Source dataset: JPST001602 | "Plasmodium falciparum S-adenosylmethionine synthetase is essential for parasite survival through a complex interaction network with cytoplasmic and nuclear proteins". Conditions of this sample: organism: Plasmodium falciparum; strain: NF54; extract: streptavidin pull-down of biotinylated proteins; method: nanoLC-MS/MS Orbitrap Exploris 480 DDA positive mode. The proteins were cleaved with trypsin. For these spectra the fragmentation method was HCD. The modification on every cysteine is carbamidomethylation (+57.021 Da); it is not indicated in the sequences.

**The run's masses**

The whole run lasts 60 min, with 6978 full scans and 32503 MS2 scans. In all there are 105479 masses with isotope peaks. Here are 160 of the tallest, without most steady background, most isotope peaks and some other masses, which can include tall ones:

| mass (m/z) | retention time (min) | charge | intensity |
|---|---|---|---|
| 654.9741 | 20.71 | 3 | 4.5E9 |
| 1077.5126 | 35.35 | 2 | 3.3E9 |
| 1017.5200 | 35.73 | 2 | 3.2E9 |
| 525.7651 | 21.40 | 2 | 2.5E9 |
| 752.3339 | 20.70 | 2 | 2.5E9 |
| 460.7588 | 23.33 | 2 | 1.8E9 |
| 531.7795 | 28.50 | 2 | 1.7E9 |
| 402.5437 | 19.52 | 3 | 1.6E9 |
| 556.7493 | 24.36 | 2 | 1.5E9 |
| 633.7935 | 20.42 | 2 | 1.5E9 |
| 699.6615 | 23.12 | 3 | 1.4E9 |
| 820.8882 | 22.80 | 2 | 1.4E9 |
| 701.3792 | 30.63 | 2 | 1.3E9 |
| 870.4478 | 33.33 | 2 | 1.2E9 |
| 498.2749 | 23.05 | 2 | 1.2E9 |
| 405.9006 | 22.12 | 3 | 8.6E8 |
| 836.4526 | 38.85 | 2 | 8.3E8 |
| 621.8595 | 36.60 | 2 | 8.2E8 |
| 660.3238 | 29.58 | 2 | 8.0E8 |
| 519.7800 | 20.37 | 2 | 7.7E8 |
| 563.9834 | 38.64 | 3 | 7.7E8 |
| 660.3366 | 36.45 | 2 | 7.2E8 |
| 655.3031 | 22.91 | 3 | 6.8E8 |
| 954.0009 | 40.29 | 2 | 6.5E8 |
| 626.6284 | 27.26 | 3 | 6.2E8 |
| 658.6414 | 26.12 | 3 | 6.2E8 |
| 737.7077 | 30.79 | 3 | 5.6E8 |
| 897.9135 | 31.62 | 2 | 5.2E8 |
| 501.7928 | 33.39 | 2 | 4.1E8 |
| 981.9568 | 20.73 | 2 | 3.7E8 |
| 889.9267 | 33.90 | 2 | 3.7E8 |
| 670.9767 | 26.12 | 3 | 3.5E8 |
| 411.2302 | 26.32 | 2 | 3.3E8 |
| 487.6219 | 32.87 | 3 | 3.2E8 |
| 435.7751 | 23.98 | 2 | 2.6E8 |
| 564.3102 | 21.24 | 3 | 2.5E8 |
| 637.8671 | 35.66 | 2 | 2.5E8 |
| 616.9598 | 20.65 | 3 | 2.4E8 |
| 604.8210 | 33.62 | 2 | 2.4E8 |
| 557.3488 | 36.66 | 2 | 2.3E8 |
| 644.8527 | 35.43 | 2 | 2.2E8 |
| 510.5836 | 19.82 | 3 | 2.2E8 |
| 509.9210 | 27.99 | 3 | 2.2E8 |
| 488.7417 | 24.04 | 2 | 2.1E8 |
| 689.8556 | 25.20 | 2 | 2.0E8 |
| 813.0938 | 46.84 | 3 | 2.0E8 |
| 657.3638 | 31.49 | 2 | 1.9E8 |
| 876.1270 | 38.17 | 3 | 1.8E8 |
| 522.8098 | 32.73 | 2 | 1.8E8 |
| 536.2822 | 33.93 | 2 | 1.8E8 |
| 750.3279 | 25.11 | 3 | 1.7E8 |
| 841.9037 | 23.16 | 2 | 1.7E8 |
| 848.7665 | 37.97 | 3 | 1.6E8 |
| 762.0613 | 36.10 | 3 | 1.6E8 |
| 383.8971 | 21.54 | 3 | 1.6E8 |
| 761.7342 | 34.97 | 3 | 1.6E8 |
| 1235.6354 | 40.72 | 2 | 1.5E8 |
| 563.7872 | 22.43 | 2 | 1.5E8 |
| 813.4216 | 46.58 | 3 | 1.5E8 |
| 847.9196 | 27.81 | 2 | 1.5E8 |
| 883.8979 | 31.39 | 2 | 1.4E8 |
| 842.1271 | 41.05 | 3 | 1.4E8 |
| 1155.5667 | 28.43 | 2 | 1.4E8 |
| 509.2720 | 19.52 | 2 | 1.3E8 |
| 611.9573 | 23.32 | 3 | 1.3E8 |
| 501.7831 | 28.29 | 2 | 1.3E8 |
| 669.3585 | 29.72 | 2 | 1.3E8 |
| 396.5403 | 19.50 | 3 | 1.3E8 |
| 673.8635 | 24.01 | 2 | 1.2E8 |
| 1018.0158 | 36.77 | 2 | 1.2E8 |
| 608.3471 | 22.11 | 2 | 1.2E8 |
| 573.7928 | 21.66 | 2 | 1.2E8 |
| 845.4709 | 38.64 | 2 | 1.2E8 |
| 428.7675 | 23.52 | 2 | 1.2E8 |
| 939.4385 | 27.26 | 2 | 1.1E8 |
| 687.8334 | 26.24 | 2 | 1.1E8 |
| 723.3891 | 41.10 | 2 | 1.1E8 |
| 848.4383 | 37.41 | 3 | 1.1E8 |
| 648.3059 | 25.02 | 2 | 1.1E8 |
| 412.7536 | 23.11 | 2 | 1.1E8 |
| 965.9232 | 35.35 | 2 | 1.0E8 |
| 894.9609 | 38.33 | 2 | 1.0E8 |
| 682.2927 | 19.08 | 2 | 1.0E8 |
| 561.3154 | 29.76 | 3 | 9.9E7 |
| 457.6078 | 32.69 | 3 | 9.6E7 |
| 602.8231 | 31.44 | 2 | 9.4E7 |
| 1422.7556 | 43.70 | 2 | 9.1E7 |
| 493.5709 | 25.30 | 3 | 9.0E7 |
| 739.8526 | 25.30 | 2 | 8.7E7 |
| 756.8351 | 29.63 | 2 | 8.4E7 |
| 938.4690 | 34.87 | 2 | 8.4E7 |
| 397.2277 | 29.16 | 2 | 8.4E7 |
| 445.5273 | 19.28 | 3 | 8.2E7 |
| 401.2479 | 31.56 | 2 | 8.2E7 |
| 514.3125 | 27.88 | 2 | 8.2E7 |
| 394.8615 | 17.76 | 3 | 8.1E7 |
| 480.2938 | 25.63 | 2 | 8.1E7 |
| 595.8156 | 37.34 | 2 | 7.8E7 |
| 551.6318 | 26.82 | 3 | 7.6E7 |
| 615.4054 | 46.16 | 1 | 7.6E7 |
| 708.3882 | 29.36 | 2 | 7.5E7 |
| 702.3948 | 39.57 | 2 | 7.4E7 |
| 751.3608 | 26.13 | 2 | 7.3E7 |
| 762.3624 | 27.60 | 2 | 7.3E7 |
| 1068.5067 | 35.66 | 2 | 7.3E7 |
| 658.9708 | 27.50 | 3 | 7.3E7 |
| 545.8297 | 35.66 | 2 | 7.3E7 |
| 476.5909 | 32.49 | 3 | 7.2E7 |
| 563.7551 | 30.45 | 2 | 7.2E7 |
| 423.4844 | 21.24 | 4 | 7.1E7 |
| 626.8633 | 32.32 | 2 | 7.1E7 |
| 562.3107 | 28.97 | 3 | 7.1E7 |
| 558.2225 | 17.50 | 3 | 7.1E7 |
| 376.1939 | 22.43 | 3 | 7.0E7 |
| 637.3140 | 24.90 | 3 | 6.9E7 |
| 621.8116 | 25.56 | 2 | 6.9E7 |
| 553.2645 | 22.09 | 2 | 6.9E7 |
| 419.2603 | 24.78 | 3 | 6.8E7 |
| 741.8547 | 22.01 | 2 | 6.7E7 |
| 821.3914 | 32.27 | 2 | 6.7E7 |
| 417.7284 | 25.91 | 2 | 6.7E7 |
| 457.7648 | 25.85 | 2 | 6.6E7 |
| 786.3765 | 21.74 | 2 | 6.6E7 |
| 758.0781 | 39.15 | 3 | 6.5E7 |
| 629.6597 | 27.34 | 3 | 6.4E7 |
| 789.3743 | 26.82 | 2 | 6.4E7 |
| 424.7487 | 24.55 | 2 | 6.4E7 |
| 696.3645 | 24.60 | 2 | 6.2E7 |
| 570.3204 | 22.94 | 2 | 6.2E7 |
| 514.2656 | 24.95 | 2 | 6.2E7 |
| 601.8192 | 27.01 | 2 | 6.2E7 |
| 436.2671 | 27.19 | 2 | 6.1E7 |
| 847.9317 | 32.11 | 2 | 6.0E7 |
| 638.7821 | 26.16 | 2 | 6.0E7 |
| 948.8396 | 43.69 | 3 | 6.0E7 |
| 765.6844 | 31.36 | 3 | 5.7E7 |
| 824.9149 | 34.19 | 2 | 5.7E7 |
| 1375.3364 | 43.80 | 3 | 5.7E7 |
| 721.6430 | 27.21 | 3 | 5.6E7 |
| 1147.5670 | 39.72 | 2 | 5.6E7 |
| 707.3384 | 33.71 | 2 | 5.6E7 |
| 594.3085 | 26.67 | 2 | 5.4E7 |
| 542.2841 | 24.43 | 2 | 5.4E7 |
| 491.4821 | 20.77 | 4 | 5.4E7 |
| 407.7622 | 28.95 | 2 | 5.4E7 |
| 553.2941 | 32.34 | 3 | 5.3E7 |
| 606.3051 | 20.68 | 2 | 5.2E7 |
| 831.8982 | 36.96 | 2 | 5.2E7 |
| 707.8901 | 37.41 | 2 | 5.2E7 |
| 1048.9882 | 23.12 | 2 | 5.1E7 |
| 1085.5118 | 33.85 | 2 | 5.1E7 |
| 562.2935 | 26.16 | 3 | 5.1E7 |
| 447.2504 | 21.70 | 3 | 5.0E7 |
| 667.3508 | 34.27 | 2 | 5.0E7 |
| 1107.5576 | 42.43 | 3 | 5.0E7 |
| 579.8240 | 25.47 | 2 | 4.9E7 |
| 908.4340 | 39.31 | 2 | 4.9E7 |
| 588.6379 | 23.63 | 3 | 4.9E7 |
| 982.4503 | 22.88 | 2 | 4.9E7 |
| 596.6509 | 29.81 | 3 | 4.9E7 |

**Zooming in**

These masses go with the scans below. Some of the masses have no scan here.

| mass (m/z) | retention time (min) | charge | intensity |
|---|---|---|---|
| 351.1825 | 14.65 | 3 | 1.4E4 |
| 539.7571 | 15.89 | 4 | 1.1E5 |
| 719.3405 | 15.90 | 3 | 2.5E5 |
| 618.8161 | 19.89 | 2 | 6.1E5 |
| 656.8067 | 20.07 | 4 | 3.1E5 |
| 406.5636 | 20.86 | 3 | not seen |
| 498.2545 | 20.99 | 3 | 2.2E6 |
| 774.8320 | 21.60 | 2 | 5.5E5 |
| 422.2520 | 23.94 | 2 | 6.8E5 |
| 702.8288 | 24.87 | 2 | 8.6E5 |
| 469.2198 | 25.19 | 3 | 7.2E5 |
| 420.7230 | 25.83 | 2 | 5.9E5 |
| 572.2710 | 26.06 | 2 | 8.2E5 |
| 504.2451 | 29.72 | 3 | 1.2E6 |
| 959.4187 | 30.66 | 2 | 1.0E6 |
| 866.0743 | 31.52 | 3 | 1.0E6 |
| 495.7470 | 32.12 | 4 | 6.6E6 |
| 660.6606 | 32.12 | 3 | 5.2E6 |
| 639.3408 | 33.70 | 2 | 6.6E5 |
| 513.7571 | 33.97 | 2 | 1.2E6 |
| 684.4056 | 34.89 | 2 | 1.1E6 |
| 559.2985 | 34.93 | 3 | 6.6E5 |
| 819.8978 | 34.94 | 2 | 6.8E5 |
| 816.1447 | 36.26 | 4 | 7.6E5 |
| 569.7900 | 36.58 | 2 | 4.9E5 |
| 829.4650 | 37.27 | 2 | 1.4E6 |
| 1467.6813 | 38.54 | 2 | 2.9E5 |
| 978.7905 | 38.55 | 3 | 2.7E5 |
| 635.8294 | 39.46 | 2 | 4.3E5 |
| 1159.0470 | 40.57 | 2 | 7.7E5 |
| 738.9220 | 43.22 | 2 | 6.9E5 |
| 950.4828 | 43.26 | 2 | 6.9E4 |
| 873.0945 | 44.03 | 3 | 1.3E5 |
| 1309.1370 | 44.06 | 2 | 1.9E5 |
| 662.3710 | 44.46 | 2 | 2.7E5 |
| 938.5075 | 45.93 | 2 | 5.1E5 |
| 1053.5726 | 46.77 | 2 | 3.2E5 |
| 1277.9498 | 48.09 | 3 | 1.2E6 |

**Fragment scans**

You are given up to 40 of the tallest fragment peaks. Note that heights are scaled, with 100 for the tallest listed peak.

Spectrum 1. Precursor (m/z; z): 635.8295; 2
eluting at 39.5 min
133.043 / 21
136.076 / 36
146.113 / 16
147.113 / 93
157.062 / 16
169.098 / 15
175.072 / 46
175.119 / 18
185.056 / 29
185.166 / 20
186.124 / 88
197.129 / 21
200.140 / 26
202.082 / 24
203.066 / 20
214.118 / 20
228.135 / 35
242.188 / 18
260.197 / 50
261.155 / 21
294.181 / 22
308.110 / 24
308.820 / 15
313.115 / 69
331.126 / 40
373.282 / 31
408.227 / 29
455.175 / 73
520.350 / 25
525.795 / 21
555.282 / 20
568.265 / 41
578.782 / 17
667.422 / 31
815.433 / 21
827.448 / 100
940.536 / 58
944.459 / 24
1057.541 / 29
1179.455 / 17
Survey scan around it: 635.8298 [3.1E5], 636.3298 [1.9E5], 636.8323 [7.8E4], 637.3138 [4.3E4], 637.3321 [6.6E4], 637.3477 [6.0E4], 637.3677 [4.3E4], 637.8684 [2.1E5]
Peptide: DSQICFFILK, probability 0.99
Marked peaks:
m/z 147.113: y1
m/z 260.197: y2
m/z 373.282: y3
m/z 520.350: y4
m/z 667.422: y5
m/z 827.448: y6
m/z 940.536: y7
m/z 203.066: b2
m/z 331.126: b3
m/z 242.188: y2-H2O
m/z 185.056: b2-H2O
m/z 313.115: b3-H2O
m/z 175.072: a2
m/z 408.227: FFI internal
m/z 455.175: CFF internal
m/z 133.043: immonium C(cam)

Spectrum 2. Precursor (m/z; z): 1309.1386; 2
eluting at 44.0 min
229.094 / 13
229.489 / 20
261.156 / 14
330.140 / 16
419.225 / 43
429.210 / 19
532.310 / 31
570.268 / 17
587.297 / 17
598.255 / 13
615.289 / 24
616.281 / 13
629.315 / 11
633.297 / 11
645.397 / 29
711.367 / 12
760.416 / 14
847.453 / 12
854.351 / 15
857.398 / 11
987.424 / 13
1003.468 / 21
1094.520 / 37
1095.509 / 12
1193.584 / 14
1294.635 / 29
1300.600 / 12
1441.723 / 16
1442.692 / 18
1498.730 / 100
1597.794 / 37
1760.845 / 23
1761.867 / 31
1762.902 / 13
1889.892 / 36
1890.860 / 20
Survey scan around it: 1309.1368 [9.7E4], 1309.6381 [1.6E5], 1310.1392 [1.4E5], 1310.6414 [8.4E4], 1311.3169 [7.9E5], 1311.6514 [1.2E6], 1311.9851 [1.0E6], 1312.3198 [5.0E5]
Peptide: VTNNWLEYVGFTVSCSDIIASNK, probability 0.99
Marked peaks:
m/z 261.156: y2
m/z 419.225: y4
m/z 532.310: y5
m/z 645.397: y6
m/z 760.416: y7
m/z 847.453: y8
m/z 1094.520: y10
m/z 1193.584: y11
m/z 1294.635: y12
m/z 1498.730: y14
m/z 1597.794: y15
m/z 1760.845: y16
m/z 1889.892: y17
m/z 429.210: b4
m/z 615.289: b5
m/z 587.297: a5
m/z 229.094: NN internal
m/z 330.140: TNN internal

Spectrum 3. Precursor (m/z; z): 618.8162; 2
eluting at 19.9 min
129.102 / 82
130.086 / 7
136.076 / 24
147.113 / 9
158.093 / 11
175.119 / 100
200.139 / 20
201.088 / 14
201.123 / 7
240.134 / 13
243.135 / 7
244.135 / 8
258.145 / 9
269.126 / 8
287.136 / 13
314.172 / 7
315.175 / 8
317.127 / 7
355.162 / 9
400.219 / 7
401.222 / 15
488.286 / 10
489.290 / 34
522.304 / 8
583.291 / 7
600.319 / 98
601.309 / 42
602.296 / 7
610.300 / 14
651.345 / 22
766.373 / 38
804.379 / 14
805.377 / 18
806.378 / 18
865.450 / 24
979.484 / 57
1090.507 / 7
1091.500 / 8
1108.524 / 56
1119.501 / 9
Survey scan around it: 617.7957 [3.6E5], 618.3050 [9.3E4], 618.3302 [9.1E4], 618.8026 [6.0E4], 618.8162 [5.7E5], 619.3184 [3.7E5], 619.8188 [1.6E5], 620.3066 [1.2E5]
Peptide: KENVDEYLAR, probability 0.99
Marked peaks:
m/z 175.119: y1
m/z 522.304: y4
m/z 651.345: y5
m/z 766.373: y6
m/z 979.484: y8
m/z 1108.524: y9
m/z 258.145: b2
m/z 158.093: y1-NH3
m/z 1090.507: y9-H2O
m/z 1091.500: y9-NH3
m/z 240.134: b2-H2O
m/z 355.162: b3-NH3
m/z 610.300: p-NH3^2+
m/z 136.076: immonium Y

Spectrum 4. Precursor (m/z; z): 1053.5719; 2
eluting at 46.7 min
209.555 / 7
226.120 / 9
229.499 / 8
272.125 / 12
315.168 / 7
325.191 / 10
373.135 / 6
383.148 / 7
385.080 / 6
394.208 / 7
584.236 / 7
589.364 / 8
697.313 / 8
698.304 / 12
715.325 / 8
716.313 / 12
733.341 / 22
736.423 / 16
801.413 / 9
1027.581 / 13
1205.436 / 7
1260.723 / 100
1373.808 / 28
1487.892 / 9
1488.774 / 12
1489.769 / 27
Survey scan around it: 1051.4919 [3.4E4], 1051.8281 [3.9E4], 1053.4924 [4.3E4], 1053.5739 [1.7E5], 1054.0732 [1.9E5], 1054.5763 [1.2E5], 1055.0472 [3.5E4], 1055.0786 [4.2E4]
Peptide: STTESNIIPQVSIFELLSK, probability 0.60
Marked peaks:
m/z 589.364: y5
m/z 736.423: y6
m/z 1260.723: y11
m/z 1373.808: y12
m/z 733.341: b7
m/z 272.125: b3-H2O
m/z 715.325: b7-H2O
m/z 716.313: b7-NH3
m/z 226.120: PQ internal
m/z 315.168: SNI internal

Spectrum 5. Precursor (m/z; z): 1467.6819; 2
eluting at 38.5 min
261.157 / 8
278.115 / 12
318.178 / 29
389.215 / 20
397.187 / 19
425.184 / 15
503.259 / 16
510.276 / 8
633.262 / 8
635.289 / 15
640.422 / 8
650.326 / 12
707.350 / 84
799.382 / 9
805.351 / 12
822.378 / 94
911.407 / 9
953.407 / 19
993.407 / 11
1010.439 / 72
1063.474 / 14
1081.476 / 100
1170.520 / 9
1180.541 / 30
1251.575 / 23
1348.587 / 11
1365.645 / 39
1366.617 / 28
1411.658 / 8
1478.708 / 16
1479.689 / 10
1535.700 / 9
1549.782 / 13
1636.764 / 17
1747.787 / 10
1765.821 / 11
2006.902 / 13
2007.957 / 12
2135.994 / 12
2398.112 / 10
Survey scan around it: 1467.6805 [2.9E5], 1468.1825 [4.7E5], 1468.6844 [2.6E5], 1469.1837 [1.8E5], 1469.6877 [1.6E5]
Peptide: GYGFINFENQQSAINAVAGMN[Deamidated]GFNAGNK, probability 0.99
Marked peaks:
m/z 261.157: y2
m/z 318.178: y3
m/z 389.215: y4
m/z 503.259: y5
m/z 650.326: y6
m/z 707.350: y7
m/z 822.378: y8
m/z 953.407: y9
m/z 1010.439: y10
m/z 1081.476: y11
m/z 1180.541: y12
m/z 1251.575: y13
m/z 1365.645: y14
m/z 1478.708: y15
m/z 1636.764: y17
m/z 2135.994: y21
m/z 278.115: b3
m/z 425.184: b4
m/z 799.382: b7
m/z 1170.520: b10
m/z 805.351: y8-NH3
m/z 993.407: y10-NH3
m/z 1348.587: y14-NH3
m/z 1747.787: y18-NH3
m/z 635.289: b6-NH3
m/z 911.407: b8-NH3
m/z 397.187: a4

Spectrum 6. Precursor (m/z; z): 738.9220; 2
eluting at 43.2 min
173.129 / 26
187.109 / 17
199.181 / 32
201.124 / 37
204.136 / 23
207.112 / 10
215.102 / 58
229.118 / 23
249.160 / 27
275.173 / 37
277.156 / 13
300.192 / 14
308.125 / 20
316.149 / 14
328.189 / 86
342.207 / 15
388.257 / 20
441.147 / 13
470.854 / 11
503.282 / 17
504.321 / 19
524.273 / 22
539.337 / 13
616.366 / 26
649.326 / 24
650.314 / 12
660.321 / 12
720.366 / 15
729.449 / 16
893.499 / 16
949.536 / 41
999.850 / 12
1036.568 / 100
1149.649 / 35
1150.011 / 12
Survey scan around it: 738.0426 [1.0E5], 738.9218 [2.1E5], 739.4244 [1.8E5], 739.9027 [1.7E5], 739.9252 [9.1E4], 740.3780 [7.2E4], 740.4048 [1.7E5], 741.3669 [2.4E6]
Peptide: VDLISGYILDIAGK, probability 0.99
Marked peaks:
m/z 204.136: y2
m/z 275.173: y3
m/z 388.257: y4
m/z 503.282: y5
m/z 616.366: y6
m/z 729.449: y7
m/z 949.536: y9
m/z 1036.568: y10
m/z 1149.649: y11
m/z 215.102: b2
m/z 328.189: b3
m/z 187.109: a2
m/z 300.192: a3
m/z 173.129: IS-CO internal
m/z 201.124: IS internal
m/z 229.118: DL internal
m/z 249.160: YI-CO internal
m/z 277.156: YI internal
m/z 308.125: SGY internal

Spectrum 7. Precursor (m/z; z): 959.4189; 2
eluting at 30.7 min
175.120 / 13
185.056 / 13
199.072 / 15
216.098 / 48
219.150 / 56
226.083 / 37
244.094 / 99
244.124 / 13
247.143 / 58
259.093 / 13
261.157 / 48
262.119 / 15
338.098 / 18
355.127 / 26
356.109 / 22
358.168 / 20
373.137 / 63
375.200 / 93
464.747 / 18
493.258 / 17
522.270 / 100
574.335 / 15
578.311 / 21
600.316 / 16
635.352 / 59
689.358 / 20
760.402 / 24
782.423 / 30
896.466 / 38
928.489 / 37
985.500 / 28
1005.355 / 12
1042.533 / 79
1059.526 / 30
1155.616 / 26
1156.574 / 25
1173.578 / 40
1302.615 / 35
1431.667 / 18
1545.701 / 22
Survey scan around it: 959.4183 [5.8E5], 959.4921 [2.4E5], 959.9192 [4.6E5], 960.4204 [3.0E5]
Peptide: NEENEENYNFLFNNK, probability 0.99
Marked peaks:
m/z 261.157: y2
m/z 375.200: y3
m/z 522.270: y4
m/z 635.352: y5
m/z 782.423: y6
m/z 896.466: y7
m/z 1059.526: y8
m/z 1173.578: y9
m/z 1302.615: y10
m/z 1431.667: y11
m/z 1545.701: y12
m/z 244.094: b2
m/z 373.137: b3
m/z 226.083: b2-H2O
m/z 355.127: b3-H2O
m/z 356.109: b3-NH3
m/z 1005.355: b8-NH3
m/z 216.098: a2
m/z 259.093: EE internal
m/z 262.119: NF internal

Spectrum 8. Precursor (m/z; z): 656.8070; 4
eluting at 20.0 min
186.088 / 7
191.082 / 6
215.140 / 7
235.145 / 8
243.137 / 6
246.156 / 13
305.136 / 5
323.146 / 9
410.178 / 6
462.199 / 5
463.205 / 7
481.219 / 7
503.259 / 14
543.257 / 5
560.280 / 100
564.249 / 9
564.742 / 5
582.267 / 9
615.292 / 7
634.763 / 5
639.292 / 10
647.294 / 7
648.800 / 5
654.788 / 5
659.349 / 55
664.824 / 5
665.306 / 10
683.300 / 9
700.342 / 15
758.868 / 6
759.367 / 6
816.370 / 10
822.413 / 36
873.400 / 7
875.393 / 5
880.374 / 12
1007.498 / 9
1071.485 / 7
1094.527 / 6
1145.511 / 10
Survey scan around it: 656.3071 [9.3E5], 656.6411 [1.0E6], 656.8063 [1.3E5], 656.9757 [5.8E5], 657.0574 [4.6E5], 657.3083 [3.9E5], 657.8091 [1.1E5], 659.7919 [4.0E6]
Peptide: NKDETYEIDSTVENDSHDGSLKK, probability 0.60
Marked peaks:
m/z 615.292: y11^2+
m/z 664.824: y12^2+
m/z 758.868: y14^2+
m/z 816.370: y15^2+
m/z 880.374: b7
m/z 759.367: y14^2+ 13C

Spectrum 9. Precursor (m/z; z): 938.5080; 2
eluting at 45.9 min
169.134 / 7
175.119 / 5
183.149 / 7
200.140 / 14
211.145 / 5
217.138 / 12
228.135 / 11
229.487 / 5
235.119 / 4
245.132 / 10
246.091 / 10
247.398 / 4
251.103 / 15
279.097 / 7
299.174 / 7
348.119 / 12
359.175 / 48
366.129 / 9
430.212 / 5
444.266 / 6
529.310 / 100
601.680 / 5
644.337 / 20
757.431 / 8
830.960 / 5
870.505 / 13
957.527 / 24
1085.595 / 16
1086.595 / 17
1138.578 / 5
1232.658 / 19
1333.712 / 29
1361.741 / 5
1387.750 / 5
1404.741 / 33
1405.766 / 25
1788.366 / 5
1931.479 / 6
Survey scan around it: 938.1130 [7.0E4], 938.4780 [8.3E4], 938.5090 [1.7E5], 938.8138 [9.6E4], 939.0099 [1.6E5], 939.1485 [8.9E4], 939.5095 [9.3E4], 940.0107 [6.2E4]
Peptide: LMNIATFQSLIDPLSGR, probability 0.99
Marked peaks:
m/z 175.119: y1
m/z 529.310: y5
m/z 870.505: y8
m/z 957.527: y9
m/z 1085.595: y10
m/z 1333.712: y12
m/z 1404.741: y13
m/z 245.132: b2
m/z 359.175: b3
m/z 644.337: b6
m/z 1232.658: b11
m/z 217.138: a2
m/z 183.149: PL-CO internal
m/z 200.140: NI-CO internal
m/z 211.145: PL internal
m/z 228.135: NI internal
m/z 246.091: MN internal
m/z 299.174: NIA internal
m/z 430.212: MNIA internal
m/z 1086.595: y10 13C

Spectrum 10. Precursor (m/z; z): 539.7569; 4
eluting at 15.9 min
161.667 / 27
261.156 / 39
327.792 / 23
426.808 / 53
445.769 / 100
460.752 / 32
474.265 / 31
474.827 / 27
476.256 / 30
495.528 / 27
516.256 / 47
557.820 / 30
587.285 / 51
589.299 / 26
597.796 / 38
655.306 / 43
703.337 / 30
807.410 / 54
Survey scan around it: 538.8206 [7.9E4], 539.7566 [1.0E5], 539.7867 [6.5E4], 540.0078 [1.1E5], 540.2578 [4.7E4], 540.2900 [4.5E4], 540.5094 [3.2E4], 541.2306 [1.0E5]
Peptide: KNDTQFNNYAQDKDVNNK, probability 0.90
Marked peaks:
m/z 261.156: y2
m/z 474.265: y4
m/z 589.299: y5
m/z 516.256: y9^2+
m/z 597.796: y10^2+
m/z 587.285: b5
m/z 703.337: y12-NH3^2+

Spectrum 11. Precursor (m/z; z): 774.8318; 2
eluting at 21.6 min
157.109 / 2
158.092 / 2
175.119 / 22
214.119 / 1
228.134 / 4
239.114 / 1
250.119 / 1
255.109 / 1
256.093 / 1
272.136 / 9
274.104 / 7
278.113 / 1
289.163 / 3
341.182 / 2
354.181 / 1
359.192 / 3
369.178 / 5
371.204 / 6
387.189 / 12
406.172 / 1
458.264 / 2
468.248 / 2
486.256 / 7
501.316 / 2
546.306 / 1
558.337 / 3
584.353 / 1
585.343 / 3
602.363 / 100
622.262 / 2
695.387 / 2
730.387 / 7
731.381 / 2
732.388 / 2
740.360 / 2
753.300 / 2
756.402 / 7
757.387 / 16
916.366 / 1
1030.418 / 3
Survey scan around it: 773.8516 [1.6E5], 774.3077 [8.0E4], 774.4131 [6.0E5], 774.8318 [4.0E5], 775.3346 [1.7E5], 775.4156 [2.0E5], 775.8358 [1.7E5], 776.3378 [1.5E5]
Peptide: INYQNYMSNNCK, probability 0.90
Marked peaks:
m/z 622.262: y5
m/z 753.300: y6
m/z 916.366: y7
m/z 1030.418: y8
m/z 228.134: b2

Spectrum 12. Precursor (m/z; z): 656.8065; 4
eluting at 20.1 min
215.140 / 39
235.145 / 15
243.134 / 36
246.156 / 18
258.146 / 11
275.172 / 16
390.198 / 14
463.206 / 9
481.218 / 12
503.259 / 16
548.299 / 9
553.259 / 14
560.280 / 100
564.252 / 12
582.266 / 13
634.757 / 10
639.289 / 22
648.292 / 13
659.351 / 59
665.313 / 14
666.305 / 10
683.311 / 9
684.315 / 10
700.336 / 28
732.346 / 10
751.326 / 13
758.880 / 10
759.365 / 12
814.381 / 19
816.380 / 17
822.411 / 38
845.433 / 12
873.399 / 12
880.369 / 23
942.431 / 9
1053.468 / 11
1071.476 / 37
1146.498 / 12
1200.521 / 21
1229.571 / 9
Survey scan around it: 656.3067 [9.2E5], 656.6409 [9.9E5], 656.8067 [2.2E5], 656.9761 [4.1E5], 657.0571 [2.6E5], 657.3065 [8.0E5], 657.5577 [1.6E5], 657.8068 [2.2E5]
Peptide: NKDETYEIDSTVENDSHDGSLKK, probability 0.60
Marked peaks:
m/z 1229.571: y11
m/z 816.380: y15^2+
m/z 751.326: b6
m/z 880.369: b7

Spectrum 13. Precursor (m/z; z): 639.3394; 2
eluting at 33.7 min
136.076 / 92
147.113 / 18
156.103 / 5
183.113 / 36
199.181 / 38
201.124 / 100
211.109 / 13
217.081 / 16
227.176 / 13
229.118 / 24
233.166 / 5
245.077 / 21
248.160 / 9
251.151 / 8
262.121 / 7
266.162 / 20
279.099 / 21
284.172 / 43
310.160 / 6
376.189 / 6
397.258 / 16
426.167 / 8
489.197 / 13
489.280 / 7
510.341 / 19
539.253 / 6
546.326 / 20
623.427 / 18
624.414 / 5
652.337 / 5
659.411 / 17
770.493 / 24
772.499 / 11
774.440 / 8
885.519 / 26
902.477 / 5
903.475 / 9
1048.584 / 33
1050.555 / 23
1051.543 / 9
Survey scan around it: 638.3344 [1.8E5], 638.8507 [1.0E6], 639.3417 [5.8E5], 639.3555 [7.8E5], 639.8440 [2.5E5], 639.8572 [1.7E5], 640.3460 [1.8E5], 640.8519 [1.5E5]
Peptide: DEFNLIGLQTK, probability 0.99
Marked peaks:
m/z 147.113: y1
m/z 248.160: y2
m/z 546.326: y5
m/z 659.411: y6
m/z 772.499: y7
m/z 245.077: b2
m/z 902.477: b8
m/z 217.081: a2
Probably mixed in: EVYDFILLHK, 2+, precursor 638.85. Ions: b2 229.118, y2 284.172, y3 397.258, y4 510.341, y5 623.427, y6 770.493, y7 885.519, y8 1048.584

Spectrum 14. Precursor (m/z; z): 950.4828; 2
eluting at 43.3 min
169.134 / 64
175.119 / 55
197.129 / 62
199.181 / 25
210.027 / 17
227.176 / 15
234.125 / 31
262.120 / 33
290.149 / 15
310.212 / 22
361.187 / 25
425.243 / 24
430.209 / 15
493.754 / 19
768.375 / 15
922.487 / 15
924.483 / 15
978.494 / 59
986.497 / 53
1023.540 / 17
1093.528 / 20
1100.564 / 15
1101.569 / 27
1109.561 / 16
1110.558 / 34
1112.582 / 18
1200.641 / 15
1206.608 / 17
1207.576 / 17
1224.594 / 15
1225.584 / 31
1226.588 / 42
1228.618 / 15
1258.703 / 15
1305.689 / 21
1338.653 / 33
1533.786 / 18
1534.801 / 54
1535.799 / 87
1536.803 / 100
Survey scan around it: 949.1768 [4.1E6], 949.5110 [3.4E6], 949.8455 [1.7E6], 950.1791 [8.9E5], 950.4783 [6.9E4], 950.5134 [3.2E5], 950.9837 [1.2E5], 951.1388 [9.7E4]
Peptide: NFVSFVLDPLSEQNYK, probability 0.90
Marked peaks:
m/z 978.494: y8
m/z 1093.528: y9
m/z 1206.608: y10
m/z 1305.689: y11
m/z 262.120: b2
m/z 361.187: b3
m/z 922.487: b8
m/z 430.209: b4-H2O
m/z 234.125: a2

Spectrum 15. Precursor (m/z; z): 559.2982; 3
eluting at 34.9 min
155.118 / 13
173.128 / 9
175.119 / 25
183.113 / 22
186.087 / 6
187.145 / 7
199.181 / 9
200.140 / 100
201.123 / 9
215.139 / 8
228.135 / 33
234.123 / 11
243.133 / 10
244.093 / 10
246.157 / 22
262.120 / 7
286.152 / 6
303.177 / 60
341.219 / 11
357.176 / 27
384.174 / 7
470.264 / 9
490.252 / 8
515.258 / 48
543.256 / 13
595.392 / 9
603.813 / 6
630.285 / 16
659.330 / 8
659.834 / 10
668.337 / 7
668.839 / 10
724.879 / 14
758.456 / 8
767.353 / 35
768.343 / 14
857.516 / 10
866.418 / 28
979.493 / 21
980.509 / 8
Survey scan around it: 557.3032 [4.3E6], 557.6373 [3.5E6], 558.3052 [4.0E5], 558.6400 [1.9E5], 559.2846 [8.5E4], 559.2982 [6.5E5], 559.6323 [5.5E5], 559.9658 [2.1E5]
Peptide: NLLENILVHDPDQR, probability 0.99
Marked peaks:
m/z 175.119: y1
m/z 303.177: y2
m/z 515.258: y4
m/z 630.285: y5
m/z 767.353: y6
m/z 384.174: y6^2+
m/z 866.418: y7
m/z 979.493: y8
m/z 490.252: y8^2+
m/z 603.813: y10^2+
m/z 668.337: y11^2+
m/z 724.879: y12^2+
m/z 228.135: b2
m/z 341.219: b3
m/z 470.264: b4
m/z 286.152: y2-NH3
m/z 659.330: y11-H2O^2+
m/z 200.140: a2
m/z 215.139: LE-CO internal
m/z 243.133: LE internal
m/z 244.093: EN internal
m/z 357.176: LEN internal
m/z 659.834: y11-H2O^2+ 13C
m/z 668.839: y11^2+ 13C

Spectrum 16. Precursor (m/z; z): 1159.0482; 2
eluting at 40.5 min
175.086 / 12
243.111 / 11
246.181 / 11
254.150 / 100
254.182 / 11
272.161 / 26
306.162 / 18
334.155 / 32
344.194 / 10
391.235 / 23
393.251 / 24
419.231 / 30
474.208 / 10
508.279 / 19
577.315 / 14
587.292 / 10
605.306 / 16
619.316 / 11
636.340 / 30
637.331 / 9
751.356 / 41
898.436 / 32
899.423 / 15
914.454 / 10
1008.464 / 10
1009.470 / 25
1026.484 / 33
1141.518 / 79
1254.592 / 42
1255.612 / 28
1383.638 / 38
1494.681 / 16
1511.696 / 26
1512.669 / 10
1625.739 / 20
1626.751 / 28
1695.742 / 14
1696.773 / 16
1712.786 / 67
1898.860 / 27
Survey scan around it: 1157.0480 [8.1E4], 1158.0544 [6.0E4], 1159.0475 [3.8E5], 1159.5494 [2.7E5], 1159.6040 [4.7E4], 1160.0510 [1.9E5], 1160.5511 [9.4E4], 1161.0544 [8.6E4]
Peptide: ASIFWSNQEIDQFDQDFVK, probability 0.99
Marked peaks:
m/z 246.181: y2
m/z 393.251: y3
m/z 508.279: y4
m/z 636.340: y5
m/z 751.356: y6
m/z 898.436: y7
m/z 1026.484: y8
m/z 1141.518: y9
m/z 1254.592: y10
m/z 1383.638: y11
m/z 1511.696: y12
m/z 1625.739: y13
m/z 1712.786: y14
m/z 1898.860: y15
m/z 272.161: b3
m/z 419.231: b4
m/z 605.306: b5
m/z 619.316: y5-NH3
m/z 1008.464: y8-H2O
m/z 1009.470: y8-NH3
m/z 1494.681: y12-NH3
m/z 1695.742: y14-NH3
m/z 254.150: b3-H2O
m/z 587.292: b5-H2O
m/z 391.235: a4
m/z 577.315: a5
m/z 243.111: NQ internal
m/z 306.162: FW-CO internal
m/z 334.155: FW internal
m/z 1626.751: y13 13C

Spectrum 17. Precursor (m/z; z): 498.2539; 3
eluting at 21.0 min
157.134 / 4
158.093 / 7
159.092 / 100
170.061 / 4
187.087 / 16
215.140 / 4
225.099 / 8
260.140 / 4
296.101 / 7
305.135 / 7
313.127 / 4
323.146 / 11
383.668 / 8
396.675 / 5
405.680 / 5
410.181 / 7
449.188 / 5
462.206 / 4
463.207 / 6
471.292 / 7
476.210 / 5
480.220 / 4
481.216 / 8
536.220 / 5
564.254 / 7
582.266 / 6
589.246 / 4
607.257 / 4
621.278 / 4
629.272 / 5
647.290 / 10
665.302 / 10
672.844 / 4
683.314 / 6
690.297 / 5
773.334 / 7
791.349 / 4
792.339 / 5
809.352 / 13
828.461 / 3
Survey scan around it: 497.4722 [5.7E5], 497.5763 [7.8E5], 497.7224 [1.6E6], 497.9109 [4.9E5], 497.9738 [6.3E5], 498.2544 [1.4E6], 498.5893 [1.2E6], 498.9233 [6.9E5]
Peptide: MQELYNDKPNLK, probability 0.60
Marked peaks:
m/z 471.292: y4
m/z 828.461: y7
m/z 665.302: b5
m/z 672.844: y11-NH3^2+
m/z 647.290: b5-H2O

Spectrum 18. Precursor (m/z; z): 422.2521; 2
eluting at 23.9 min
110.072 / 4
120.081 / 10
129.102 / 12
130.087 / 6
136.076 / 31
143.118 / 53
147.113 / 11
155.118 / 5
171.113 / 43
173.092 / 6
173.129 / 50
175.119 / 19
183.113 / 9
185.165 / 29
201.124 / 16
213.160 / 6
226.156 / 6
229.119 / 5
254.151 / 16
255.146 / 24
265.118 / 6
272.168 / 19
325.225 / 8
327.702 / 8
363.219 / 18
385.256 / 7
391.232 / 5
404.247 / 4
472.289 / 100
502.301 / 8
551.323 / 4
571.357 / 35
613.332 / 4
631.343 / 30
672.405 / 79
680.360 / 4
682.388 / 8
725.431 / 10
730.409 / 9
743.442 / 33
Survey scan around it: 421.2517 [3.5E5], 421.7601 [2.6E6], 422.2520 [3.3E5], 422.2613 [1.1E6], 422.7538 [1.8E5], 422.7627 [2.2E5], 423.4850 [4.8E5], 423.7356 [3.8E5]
Peptide: LVEVLDR, probability 0.90
Marked peaks:
m/z 175.119: y1
m/z 502.301: y4
m/z 631.343: y5
m/z 730.409: y6
m/z 213.160: b2
m/z 613.332: y5-H2O
m/z 185.165: a2

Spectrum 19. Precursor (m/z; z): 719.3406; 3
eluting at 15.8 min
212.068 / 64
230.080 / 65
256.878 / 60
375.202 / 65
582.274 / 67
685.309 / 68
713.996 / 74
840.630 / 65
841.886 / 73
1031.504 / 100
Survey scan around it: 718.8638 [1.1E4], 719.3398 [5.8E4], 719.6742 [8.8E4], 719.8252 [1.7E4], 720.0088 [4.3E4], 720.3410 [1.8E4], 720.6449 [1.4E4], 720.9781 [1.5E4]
Peptide: KNDTQFNNYAQDKDVNNK, probability 0.60
Marked peaks:
m/z 375.202: y3
m/z 1031.504: y9
m/z 841.886: b14^2+

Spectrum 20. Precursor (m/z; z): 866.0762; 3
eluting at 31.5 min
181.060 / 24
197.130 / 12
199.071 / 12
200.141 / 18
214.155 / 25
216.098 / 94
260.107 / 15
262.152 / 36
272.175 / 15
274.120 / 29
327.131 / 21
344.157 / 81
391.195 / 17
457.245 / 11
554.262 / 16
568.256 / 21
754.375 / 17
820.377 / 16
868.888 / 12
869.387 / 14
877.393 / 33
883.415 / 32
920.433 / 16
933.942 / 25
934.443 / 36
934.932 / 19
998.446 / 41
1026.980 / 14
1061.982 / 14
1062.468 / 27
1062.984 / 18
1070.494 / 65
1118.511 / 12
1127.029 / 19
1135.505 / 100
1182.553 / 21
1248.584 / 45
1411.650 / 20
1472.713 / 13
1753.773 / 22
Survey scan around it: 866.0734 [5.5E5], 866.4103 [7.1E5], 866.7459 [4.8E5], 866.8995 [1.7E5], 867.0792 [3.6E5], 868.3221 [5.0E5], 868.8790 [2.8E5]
Peptide: SQQISWINNNYIHDESLYESR, probability 0.99
Marked peaks:
m/z 262.152: y2
m/z 391.195: y3
m/z 554.262: y4
m/z 754.375: y6
m/z 883.415: y7
m/z 998.446: y8
m/z 1135.505: y9
m/z 568.256: y9^2+
m/z 1248.584: y10
m/z 1411.650: y11
m/z 820.377: y13^2+
m/z 1753.773: y14
m/z 877.393: y14^2+
m/z 933.942: y15^2+
m/z 1026.980: y16^2+
m/z 1070.494: y17^2+
m/z 1127.029: y18^2+
m/z 216.098: b2
m/z 344.157: b3
m/z 457.245: b4
m/z 868.888: y14-NH3^2+
m/z 1061.982: y17-NH3^2+
m/z 1118.511: y18-NH3^2+
m/z 1182.553: y19-NH3^2+
m/z 199.071: b2-NH3
m/z 327.131: b3-NH3
m/z 274.120: SW internal
m/z 869.387: y14-NH3^2+ 13C
m/z 934.443: y15^2+ 13C

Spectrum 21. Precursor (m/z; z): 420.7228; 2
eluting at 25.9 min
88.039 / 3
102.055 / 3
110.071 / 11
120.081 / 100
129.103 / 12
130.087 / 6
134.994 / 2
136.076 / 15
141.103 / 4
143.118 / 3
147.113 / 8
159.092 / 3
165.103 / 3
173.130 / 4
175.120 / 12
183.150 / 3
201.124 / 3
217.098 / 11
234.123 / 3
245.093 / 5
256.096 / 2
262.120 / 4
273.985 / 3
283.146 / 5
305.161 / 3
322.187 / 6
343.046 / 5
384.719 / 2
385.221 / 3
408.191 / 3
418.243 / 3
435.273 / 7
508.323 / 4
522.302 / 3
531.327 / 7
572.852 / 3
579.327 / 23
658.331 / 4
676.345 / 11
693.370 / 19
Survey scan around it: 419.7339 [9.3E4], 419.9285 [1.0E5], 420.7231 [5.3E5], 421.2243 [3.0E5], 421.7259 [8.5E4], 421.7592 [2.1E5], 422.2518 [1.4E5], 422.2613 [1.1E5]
Peptide: FNGSIFR, probability 0.99
Marked peaks:
m/z 175.120: y1
m/z 322.187: y2
m/z 435.273: y3
m/z 522.302: y4
m/z 579.327: y5
m/z 693.370: y6
m/z 262.120: b2
m/z 305.161: y2-NH3
m/z 418.243: y3-NH3
m/z 676.345: y6-NH3
m/z 245.093: b2-NH3
m/z 234.123: a2
m/z 173.130: SI-CO internal
m/z 201.124: SI internal
m/z 120.081: immonium F

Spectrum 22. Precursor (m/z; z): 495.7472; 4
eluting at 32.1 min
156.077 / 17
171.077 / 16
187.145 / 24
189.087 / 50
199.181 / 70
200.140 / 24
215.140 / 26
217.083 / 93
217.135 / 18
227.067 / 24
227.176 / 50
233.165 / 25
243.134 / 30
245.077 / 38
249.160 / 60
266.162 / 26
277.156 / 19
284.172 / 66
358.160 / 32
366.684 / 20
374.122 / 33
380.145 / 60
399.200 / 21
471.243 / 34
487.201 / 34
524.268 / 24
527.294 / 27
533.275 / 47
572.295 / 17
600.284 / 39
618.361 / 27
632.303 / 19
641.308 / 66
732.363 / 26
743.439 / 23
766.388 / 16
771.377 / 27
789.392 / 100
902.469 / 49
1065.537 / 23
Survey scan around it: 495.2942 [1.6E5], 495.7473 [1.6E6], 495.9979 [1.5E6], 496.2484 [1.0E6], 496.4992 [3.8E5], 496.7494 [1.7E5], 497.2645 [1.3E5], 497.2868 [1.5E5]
Peptide: LLEDEVSEYIFDKDHK, probability 0.99
Marked peaks:
m/z 284.172: y2
m/z 399.200: y3
m/z 527.294: y4
m/z 789.392: y6
m/z 902.469: y7
m/z 1065.537: y8
m/z 533.275: y8^2+
m/z 641.308: y10^2+
m/z 227.176: b2
m/z 471.243: b4
m/z 600.284: b5
m/z 266.162: y2-H2O
m/z 771.377: y6-H2O
m/z 524.268: y8-H2O^2+
m/z 632.303: y10-H2O^2+
m/z 199.181: a2
m/z 572.295: a5
m/z 189.087: SE-CO internal
m/z 215.140: LE-CO internal
m/z 217.083: SE internal
m/z 227.067: ED-H2O internal
m/z 243.134: LE internal
m/z 245.077: ED internal
m/z 249.160: YI-CO internal
m/z 277.156: YI internal
m/z 358.160: LED internal
m/z 374.122: EDE internal
m/z 380.145: SEY internal
m/z 487.201: LEDE internal

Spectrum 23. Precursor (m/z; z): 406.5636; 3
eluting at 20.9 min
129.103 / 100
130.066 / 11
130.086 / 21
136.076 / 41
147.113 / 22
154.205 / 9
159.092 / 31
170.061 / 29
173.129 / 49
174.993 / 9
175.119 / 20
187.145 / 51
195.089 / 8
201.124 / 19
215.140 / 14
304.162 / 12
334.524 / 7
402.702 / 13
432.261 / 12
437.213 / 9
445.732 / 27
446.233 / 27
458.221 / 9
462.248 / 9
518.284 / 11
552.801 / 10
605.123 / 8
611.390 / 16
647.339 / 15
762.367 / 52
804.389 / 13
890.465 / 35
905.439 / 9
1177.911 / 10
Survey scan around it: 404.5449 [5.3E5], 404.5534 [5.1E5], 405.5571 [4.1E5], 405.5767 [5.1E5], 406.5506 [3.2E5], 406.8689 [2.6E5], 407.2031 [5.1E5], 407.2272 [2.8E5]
Peptide: LTIKDEEITR, probability 0.99
Marked peaks:
m/z 175.119: y1
m/z 647.339: y5
m/z 762.367: y6
m/z 890.465: y7
m/z 445.732: y7^2+
m/z 552.801: y9^2+
m/z 215.140: b2
m/z 187.145: a2
m/z 446.233: y7^2+ 13C

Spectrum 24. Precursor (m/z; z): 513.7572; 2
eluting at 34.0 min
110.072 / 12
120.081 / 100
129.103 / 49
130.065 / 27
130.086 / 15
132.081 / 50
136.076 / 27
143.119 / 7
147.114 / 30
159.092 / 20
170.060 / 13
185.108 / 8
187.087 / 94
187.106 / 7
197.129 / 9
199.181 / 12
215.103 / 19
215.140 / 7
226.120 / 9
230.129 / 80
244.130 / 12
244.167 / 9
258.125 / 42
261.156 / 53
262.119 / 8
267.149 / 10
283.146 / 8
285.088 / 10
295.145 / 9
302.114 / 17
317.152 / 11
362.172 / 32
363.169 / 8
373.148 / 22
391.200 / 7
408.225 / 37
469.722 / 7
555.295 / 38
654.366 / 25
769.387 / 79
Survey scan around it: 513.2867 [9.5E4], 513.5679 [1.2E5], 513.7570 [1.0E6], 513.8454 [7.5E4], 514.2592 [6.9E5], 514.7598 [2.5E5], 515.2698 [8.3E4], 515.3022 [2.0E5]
Peptide: AWDVFFNK, probability 0.99
Marked peaks:
m/z 147.114: y1
m/z 261.156: y2
m/z 408.225: y3
m/z 555.295: y4
m/z 654.366: y5
m/z 769.387: y6
m/z 258.125: b2
m/z 373.148: b3
m/z 129.103: y1-H2O
m/z 130.086: y1-NH3
m/z 244.130: y2-NH3
m/z 391.200: y3-NH3
m/z 469.722: y7-NH3^2+
m/z 230.129: a2
m/z 187.106: DV-CO internal
m/z 215.103: DV internal
m/z 262.119: FN internal
m/z 267.149: FF-CO internal
m/z 295.145: FF internal
m/z 302.114: WD internal
m/z 362.172: DVF internal
m/z 120.081: immonium F
m/z 159.092: immonium W

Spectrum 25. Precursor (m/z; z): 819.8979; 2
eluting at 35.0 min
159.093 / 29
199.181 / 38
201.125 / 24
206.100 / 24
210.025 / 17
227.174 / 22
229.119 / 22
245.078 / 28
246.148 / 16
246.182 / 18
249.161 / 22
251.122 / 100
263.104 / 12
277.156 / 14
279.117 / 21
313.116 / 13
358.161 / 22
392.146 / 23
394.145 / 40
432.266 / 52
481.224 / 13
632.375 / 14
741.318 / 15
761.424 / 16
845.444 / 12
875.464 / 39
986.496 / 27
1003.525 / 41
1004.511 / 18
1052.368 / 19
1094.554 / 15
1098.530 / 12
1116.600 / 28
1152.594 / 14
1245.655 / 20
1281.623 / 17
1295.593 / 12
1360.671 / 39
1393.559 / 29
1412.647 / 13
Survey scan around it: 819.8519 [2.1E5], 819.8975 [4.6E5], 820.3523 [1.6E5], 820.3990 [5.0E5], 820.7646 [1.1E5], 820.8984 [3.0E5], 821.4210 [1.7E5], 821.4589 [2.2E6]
Peptide: MFDELQNESIWVK, probability 0.99
Marked peaks:
m/z 246.182: y2
m/z 432.266: y3
m/z 632.375: y5
m/z 761.424: y6
m/z 875.464: y7
m/z 1003.525: y8
m/z 1116.600: y9
m/z 1245.655: y10
m/z 1360.671: y11
m/z 279.117: b2
m/z 394.145: b3
m/z 986.496: y8-NH3
m/z 251.122: a2
m/z 201.125: SI internal
m/z 245.078: DE internal
m/z 263.104: FD internal
m/z 358.161: DEL internal
m/z 392.146: FDE internal
m/z 159.093: immonium W

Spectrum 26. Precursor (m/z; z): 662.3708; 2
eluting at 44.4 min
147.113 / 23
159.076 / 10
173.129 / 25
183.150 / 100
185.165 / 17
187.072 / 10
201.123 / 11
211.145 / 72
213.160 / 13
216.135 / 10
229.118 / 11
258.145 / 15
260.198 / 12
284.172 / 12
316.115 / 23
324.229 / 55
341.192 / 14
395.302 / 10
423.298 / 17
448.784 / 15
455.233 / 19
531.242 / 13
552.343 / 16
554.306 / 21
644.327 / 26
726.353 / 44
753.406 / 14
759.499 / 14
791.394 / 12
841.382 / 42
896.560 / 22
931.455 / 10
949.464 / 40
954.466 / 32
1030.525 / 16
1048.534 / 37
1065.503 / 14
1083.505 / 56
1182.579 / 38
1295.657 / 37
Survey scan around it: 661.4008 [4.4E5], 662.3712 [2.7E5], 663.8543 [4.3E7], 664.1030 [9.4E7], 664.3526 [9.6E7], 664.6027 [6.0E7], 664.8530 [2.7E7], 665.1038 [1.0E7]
Peptide: SLENFFNIVLK, probability 0.90
Marked peaks:
m/z 147.113: y1
m/z 260.198: y2
m/z 201.123: b2
m/z 173.129: a2

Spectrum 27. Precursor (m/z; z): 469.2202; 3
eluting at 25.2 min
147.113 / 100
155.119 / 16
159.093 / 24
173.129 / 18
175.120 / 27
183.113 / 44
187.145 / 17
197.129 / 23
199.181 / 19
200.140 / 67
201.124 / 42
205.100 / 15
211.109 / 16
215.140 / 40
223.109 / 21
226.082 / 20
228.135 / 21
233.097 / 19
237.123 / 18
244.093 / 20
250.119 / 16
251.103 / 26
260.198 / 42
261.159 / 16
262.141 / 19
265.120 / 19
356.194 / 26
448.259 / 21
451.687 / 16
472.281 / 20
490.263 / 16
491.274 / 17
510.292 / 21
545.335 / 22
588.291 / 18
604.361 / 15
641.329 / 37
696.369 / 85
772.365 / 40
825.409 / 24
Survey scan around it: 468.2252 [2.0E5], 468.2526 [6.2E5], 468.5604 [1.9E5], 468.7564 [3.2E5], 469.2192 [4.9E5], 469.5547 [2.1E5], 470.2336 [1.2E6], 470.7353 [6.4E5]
Peptide: NIENYMEDHIK, probability 0.99
Marked peaks:
m/z 147.113: y1
m/z 260.198: y2
m/z 641.329: y5
m/z 772.365: y6
m/z 228.135: b2
m/z 211.109: b2-NH3
m/z 200.140: a2

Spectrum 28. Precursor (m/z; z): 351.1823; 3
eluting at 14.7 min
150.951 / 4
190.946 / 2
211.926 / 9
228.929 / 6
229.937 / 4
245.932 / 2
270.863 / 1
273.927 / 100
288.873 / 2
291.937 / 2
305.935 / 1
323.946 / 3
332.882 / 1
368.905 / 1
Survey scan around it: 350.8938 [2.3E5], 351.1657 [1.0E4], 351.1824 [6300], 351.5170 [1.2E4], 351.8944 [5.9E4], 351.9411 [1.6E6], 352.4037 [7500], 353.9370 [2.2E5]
Peptide: no confident match

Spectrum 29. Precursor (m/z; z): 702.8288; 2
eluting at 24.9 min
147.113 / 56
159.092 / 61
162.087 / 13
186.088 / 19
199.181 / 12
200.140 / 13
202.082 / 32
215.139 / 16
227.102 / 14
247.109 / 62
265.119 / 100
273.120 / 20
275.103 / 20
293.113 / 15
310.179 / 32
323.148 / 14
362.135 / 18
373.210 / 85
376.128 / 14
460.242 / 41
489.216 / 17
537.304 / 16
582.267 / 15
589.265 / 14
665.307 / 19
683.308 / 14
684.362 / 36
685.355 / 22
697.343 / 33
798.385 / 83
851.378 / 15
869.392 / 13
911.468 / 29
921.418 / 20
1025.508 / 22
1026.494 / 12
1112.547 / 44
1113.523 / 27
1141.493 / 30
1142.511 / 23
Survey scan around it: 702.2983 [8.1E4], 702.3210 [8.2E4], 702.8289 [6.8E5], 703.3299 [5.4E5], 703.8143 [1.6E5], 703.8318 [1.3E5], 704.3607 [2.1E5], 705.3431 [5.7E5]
Peptide: EYSNLTCNLYK, probability 0.99
Marked peaks:
m/z 147.113: y1
m/z 310.179: y2
m/z 537.304: y4
m/z 697.343: y5
m/z 798.385: y6
m/z 911.468: y7
m/z 1025.508: y8
m/z 1112.547: y9
m/z 293.113: b2
m/z 275.103: b2-H2O
m/z 362.135: b3-H2O
m/z 589.265: b5-H2O
m/z 265.119: a2
m/z 202.082: SN internal
m/z 215.139: LT internal
m/z 376.128: TCN internal
m/z 489.216: NLTC internal

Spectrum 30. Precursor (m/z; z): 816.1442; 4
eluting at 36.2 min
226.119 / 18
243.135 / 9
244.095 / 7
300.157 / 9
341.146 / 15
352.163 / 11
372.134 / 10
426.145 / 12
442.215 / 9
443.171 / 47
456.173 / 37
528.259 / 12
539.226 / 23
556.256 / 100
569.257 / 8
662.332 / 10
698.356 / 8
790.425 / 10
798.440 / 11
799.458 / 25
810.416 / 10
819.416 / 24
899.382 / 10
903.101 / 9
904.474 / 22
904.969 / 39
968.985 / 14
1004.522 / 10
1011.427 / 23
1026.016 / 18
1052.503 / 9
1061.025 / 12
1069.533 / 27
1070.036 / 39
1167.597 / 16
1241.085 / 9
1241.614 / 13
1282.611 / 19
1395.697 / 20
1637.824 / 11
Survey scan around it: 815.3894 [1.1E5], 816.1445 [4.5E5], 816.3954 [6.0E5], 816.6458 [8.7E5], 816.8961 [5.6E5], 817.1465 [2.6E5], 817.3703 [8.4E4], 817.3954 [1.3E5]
Peptide: NPCAIPQDDLSNEGIEIIDYVDKKEEEK, probability 0.99
Marked peaks:
m/z 662.332: y5
m/z 790.425: y6
m/z 1004.522: y8
m/z 1167.597: y9
m/z 1282.611: y10
m/z 1395.697: y11
m/z 698.356: y11^2+
m/z 1637.824: y13
m/z 819.416: y13^2+
m/z 904.474: y15^2+
m/z 968.985: y16^2+
m/z 1026.016: y17^2+
m/z 1069.533: y18^2+
m/z 1241.085: y21^2+
m/z 372.134: b3
m/z 443.171: b4
m/z 556.256: b5
m/z 1011.427: b9
m/z 810.416: y13-H2O^2+
m/z 1061.025: y18-NH3^2+
m/z 426.145: b4-NH3
m/z 539.226: b5-NH3
m/z 528.259: a5
m/z 226.119: PQ internal
m/z 243.135: IE internal
m/z 244.095: QD internal
m/z 300.157: EGI internal
m/z 341.146: PQD internal
m/z 442.215: PCAI internal
m/z 456.173: PQDD internal
m/z 569.257: PQDDL internal
m/z 904.969: y15^2+ 13C
m/z 1070.036: y18^2+ 13C

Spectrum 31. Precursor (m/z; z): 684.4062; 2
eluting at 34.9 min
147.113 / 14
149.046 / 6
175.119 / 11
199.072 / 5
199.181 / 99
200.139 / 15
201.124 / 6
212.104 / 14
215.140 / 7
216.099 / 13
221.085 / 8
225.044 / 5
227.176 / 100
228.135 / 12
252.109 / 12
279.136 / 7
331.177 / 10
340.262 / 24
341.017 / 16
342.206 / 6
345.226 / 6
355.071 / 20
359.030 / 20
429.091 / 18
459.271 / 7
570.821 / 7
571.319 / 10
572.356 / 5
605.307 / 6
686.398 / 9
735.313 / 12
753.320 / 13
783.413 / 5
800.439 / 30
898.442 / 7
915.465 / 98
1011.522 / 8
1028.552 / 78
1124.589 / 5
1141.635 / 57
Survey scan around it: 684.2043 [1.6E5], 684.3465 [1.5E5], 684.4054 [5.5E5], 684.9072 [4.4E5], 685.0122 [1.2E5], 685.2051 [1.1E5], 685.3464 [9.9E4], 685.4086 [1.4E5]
Peptide: LLLIDNNLNGIR, probability 0.99
Marked peaks:
m/z 175.119: y1
m/z 345.226: y3
m/z 459.271: y4
m/z 572.356: y5
m/z 686.398: y6
m/z 800.439: y7
m/z 915.465: y8
m/z 1028.552: y9
m/z 1141.635: y10
m/z 571.319: y10^2+
m/z 227.176: b2
m/z 340.262: b3
m/z 783.413: y7-NH3
m/z 898.442: y8-NH3
m/z 1011.522: y9-NH3
m/z 199.181: a2
m/z 200.139: NL-CO internal
m/z 228.135: NL internal
m/z 342.206: LID internal

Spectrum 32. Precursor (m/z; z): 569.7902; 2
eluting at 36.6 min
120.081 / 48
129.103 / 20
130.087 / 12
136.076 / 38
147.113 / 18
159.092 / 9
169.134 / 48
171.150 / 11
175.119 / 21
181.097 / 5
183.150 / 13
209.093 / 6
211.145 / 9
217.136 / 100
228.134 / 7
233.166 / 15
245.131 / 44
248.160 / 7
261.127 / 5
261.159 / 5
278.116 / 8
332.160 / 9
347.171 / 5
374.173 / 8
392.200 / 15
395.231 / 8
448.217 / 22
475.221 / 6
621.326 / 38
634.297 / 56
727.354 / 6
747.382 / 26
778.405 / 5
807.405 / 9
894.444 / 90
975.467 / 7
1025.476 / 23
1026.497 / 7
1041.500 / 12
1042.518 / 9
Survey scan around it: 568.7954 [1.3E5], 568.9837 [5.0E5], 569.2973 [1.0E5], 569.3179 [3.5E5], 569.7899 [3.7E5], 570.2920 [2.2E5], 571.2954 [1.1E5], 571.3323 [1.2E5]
Peptide: IMFLWTGDR, probability 0.99
Marked peaks:
m/z 175.119: y1
m/z 347.171: y3
m/z 448.217: y4
m/z 634.297: y5
m/z 747.382: y6
m/z 894.444: y7
m/z 1025.476: y8
m/z 245.131: b2
m/z 392.200: b3
m/z 217.136: a2
m/z 233.166: FL-CO internal
m/z 261.159: FL internal
m/z 120.081: immonium F
m/z 159.092: immonium W

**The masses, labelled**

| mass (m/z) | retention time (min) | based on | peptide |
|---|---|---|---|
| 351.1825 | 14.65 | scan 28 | unlabelled |
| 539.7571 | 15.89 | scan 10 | KNDTQFNNYAQDKDVNNK |
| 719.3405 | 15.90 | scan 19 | KNDTQFNNYAQDKDVNNK (uncertain) |
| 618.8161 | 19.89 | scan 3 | KENVDEYLAR |
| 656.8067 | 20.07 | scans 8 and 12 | NKDETYEIDSTVENDSHDGSLKK (uncertain) |
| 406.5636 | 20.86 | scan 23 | LTIKDEEITR |
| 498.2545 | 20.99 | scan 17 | MQELYNDKPNLK (uncertain) |
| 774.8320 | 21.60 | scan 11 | INYQNYMSNNCK |
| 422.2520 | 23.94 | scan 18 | LVEVLDR |
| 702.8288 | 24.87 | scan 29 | EYSNLTCNLYK |
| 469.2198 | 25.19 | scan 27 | NIENYMEDHIK |
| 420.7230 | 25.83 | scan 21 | FNGSIFR |
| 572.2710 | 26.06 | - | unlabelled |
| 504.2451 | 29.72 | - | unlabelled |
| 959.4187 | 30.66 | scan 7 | NEENEENYNFLFNNK |
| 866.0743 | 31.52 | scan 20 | SQQISWINNNYIHDESLYESR |
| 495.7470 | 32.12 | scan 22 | LLEDEVSEYIFDKDHK |
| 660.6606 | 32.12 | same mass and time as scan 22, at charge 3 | LLEDEVSEYIFDKDHK |
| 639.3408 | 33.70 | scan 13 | DEFNLIGLQTK |
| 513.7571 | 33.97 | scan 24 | AWDVFFNK |
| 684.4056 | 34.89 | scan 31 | LLLIDNNLNGIR |
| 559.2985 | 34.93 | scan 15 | NLLENILVHDPDQR |
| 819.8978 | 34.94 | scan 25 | MFDELQNESIWVK |
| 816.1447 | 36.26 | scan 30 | NPCAIPQDDLSNEGIEIIDYVDKKEEEK |
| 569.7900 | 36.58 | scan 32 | IMFLWTGDR |
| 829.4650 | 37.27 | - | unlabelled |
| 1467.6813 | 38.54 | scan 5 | GYGFINFENQQSAINAVAGMN[Deamidated]GFNAGNK |
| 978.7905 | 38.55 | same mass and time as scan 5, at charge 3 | GYGFINFENQQSAINAVAGMN[Deamidated]GFNAGNK |
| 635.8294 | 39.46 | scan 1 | DSQICFFILK |
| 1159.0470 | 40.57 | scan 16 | ASIFWSNQEIDQFDQDFVK |
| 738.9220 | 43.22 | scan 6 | VDLISGYILDIAGK |
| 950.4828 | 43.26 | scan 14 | NFVSFVLDPLSEQNYK |
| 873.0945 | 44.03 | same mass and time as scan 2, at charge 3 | VTNNWLEYVGFTVSCSDIIASNK |
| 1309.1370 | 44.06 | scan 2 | VTNNWLEYVGFTVSCSDIIASNK |
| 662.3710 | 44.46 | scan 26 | SLENFFNIVLK |
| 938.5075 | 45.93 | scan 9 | LMNIATFQSLIDPLSGR |
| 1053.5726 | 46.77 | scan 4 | STTESNIIPQVSIFELLSK (uncertain) |
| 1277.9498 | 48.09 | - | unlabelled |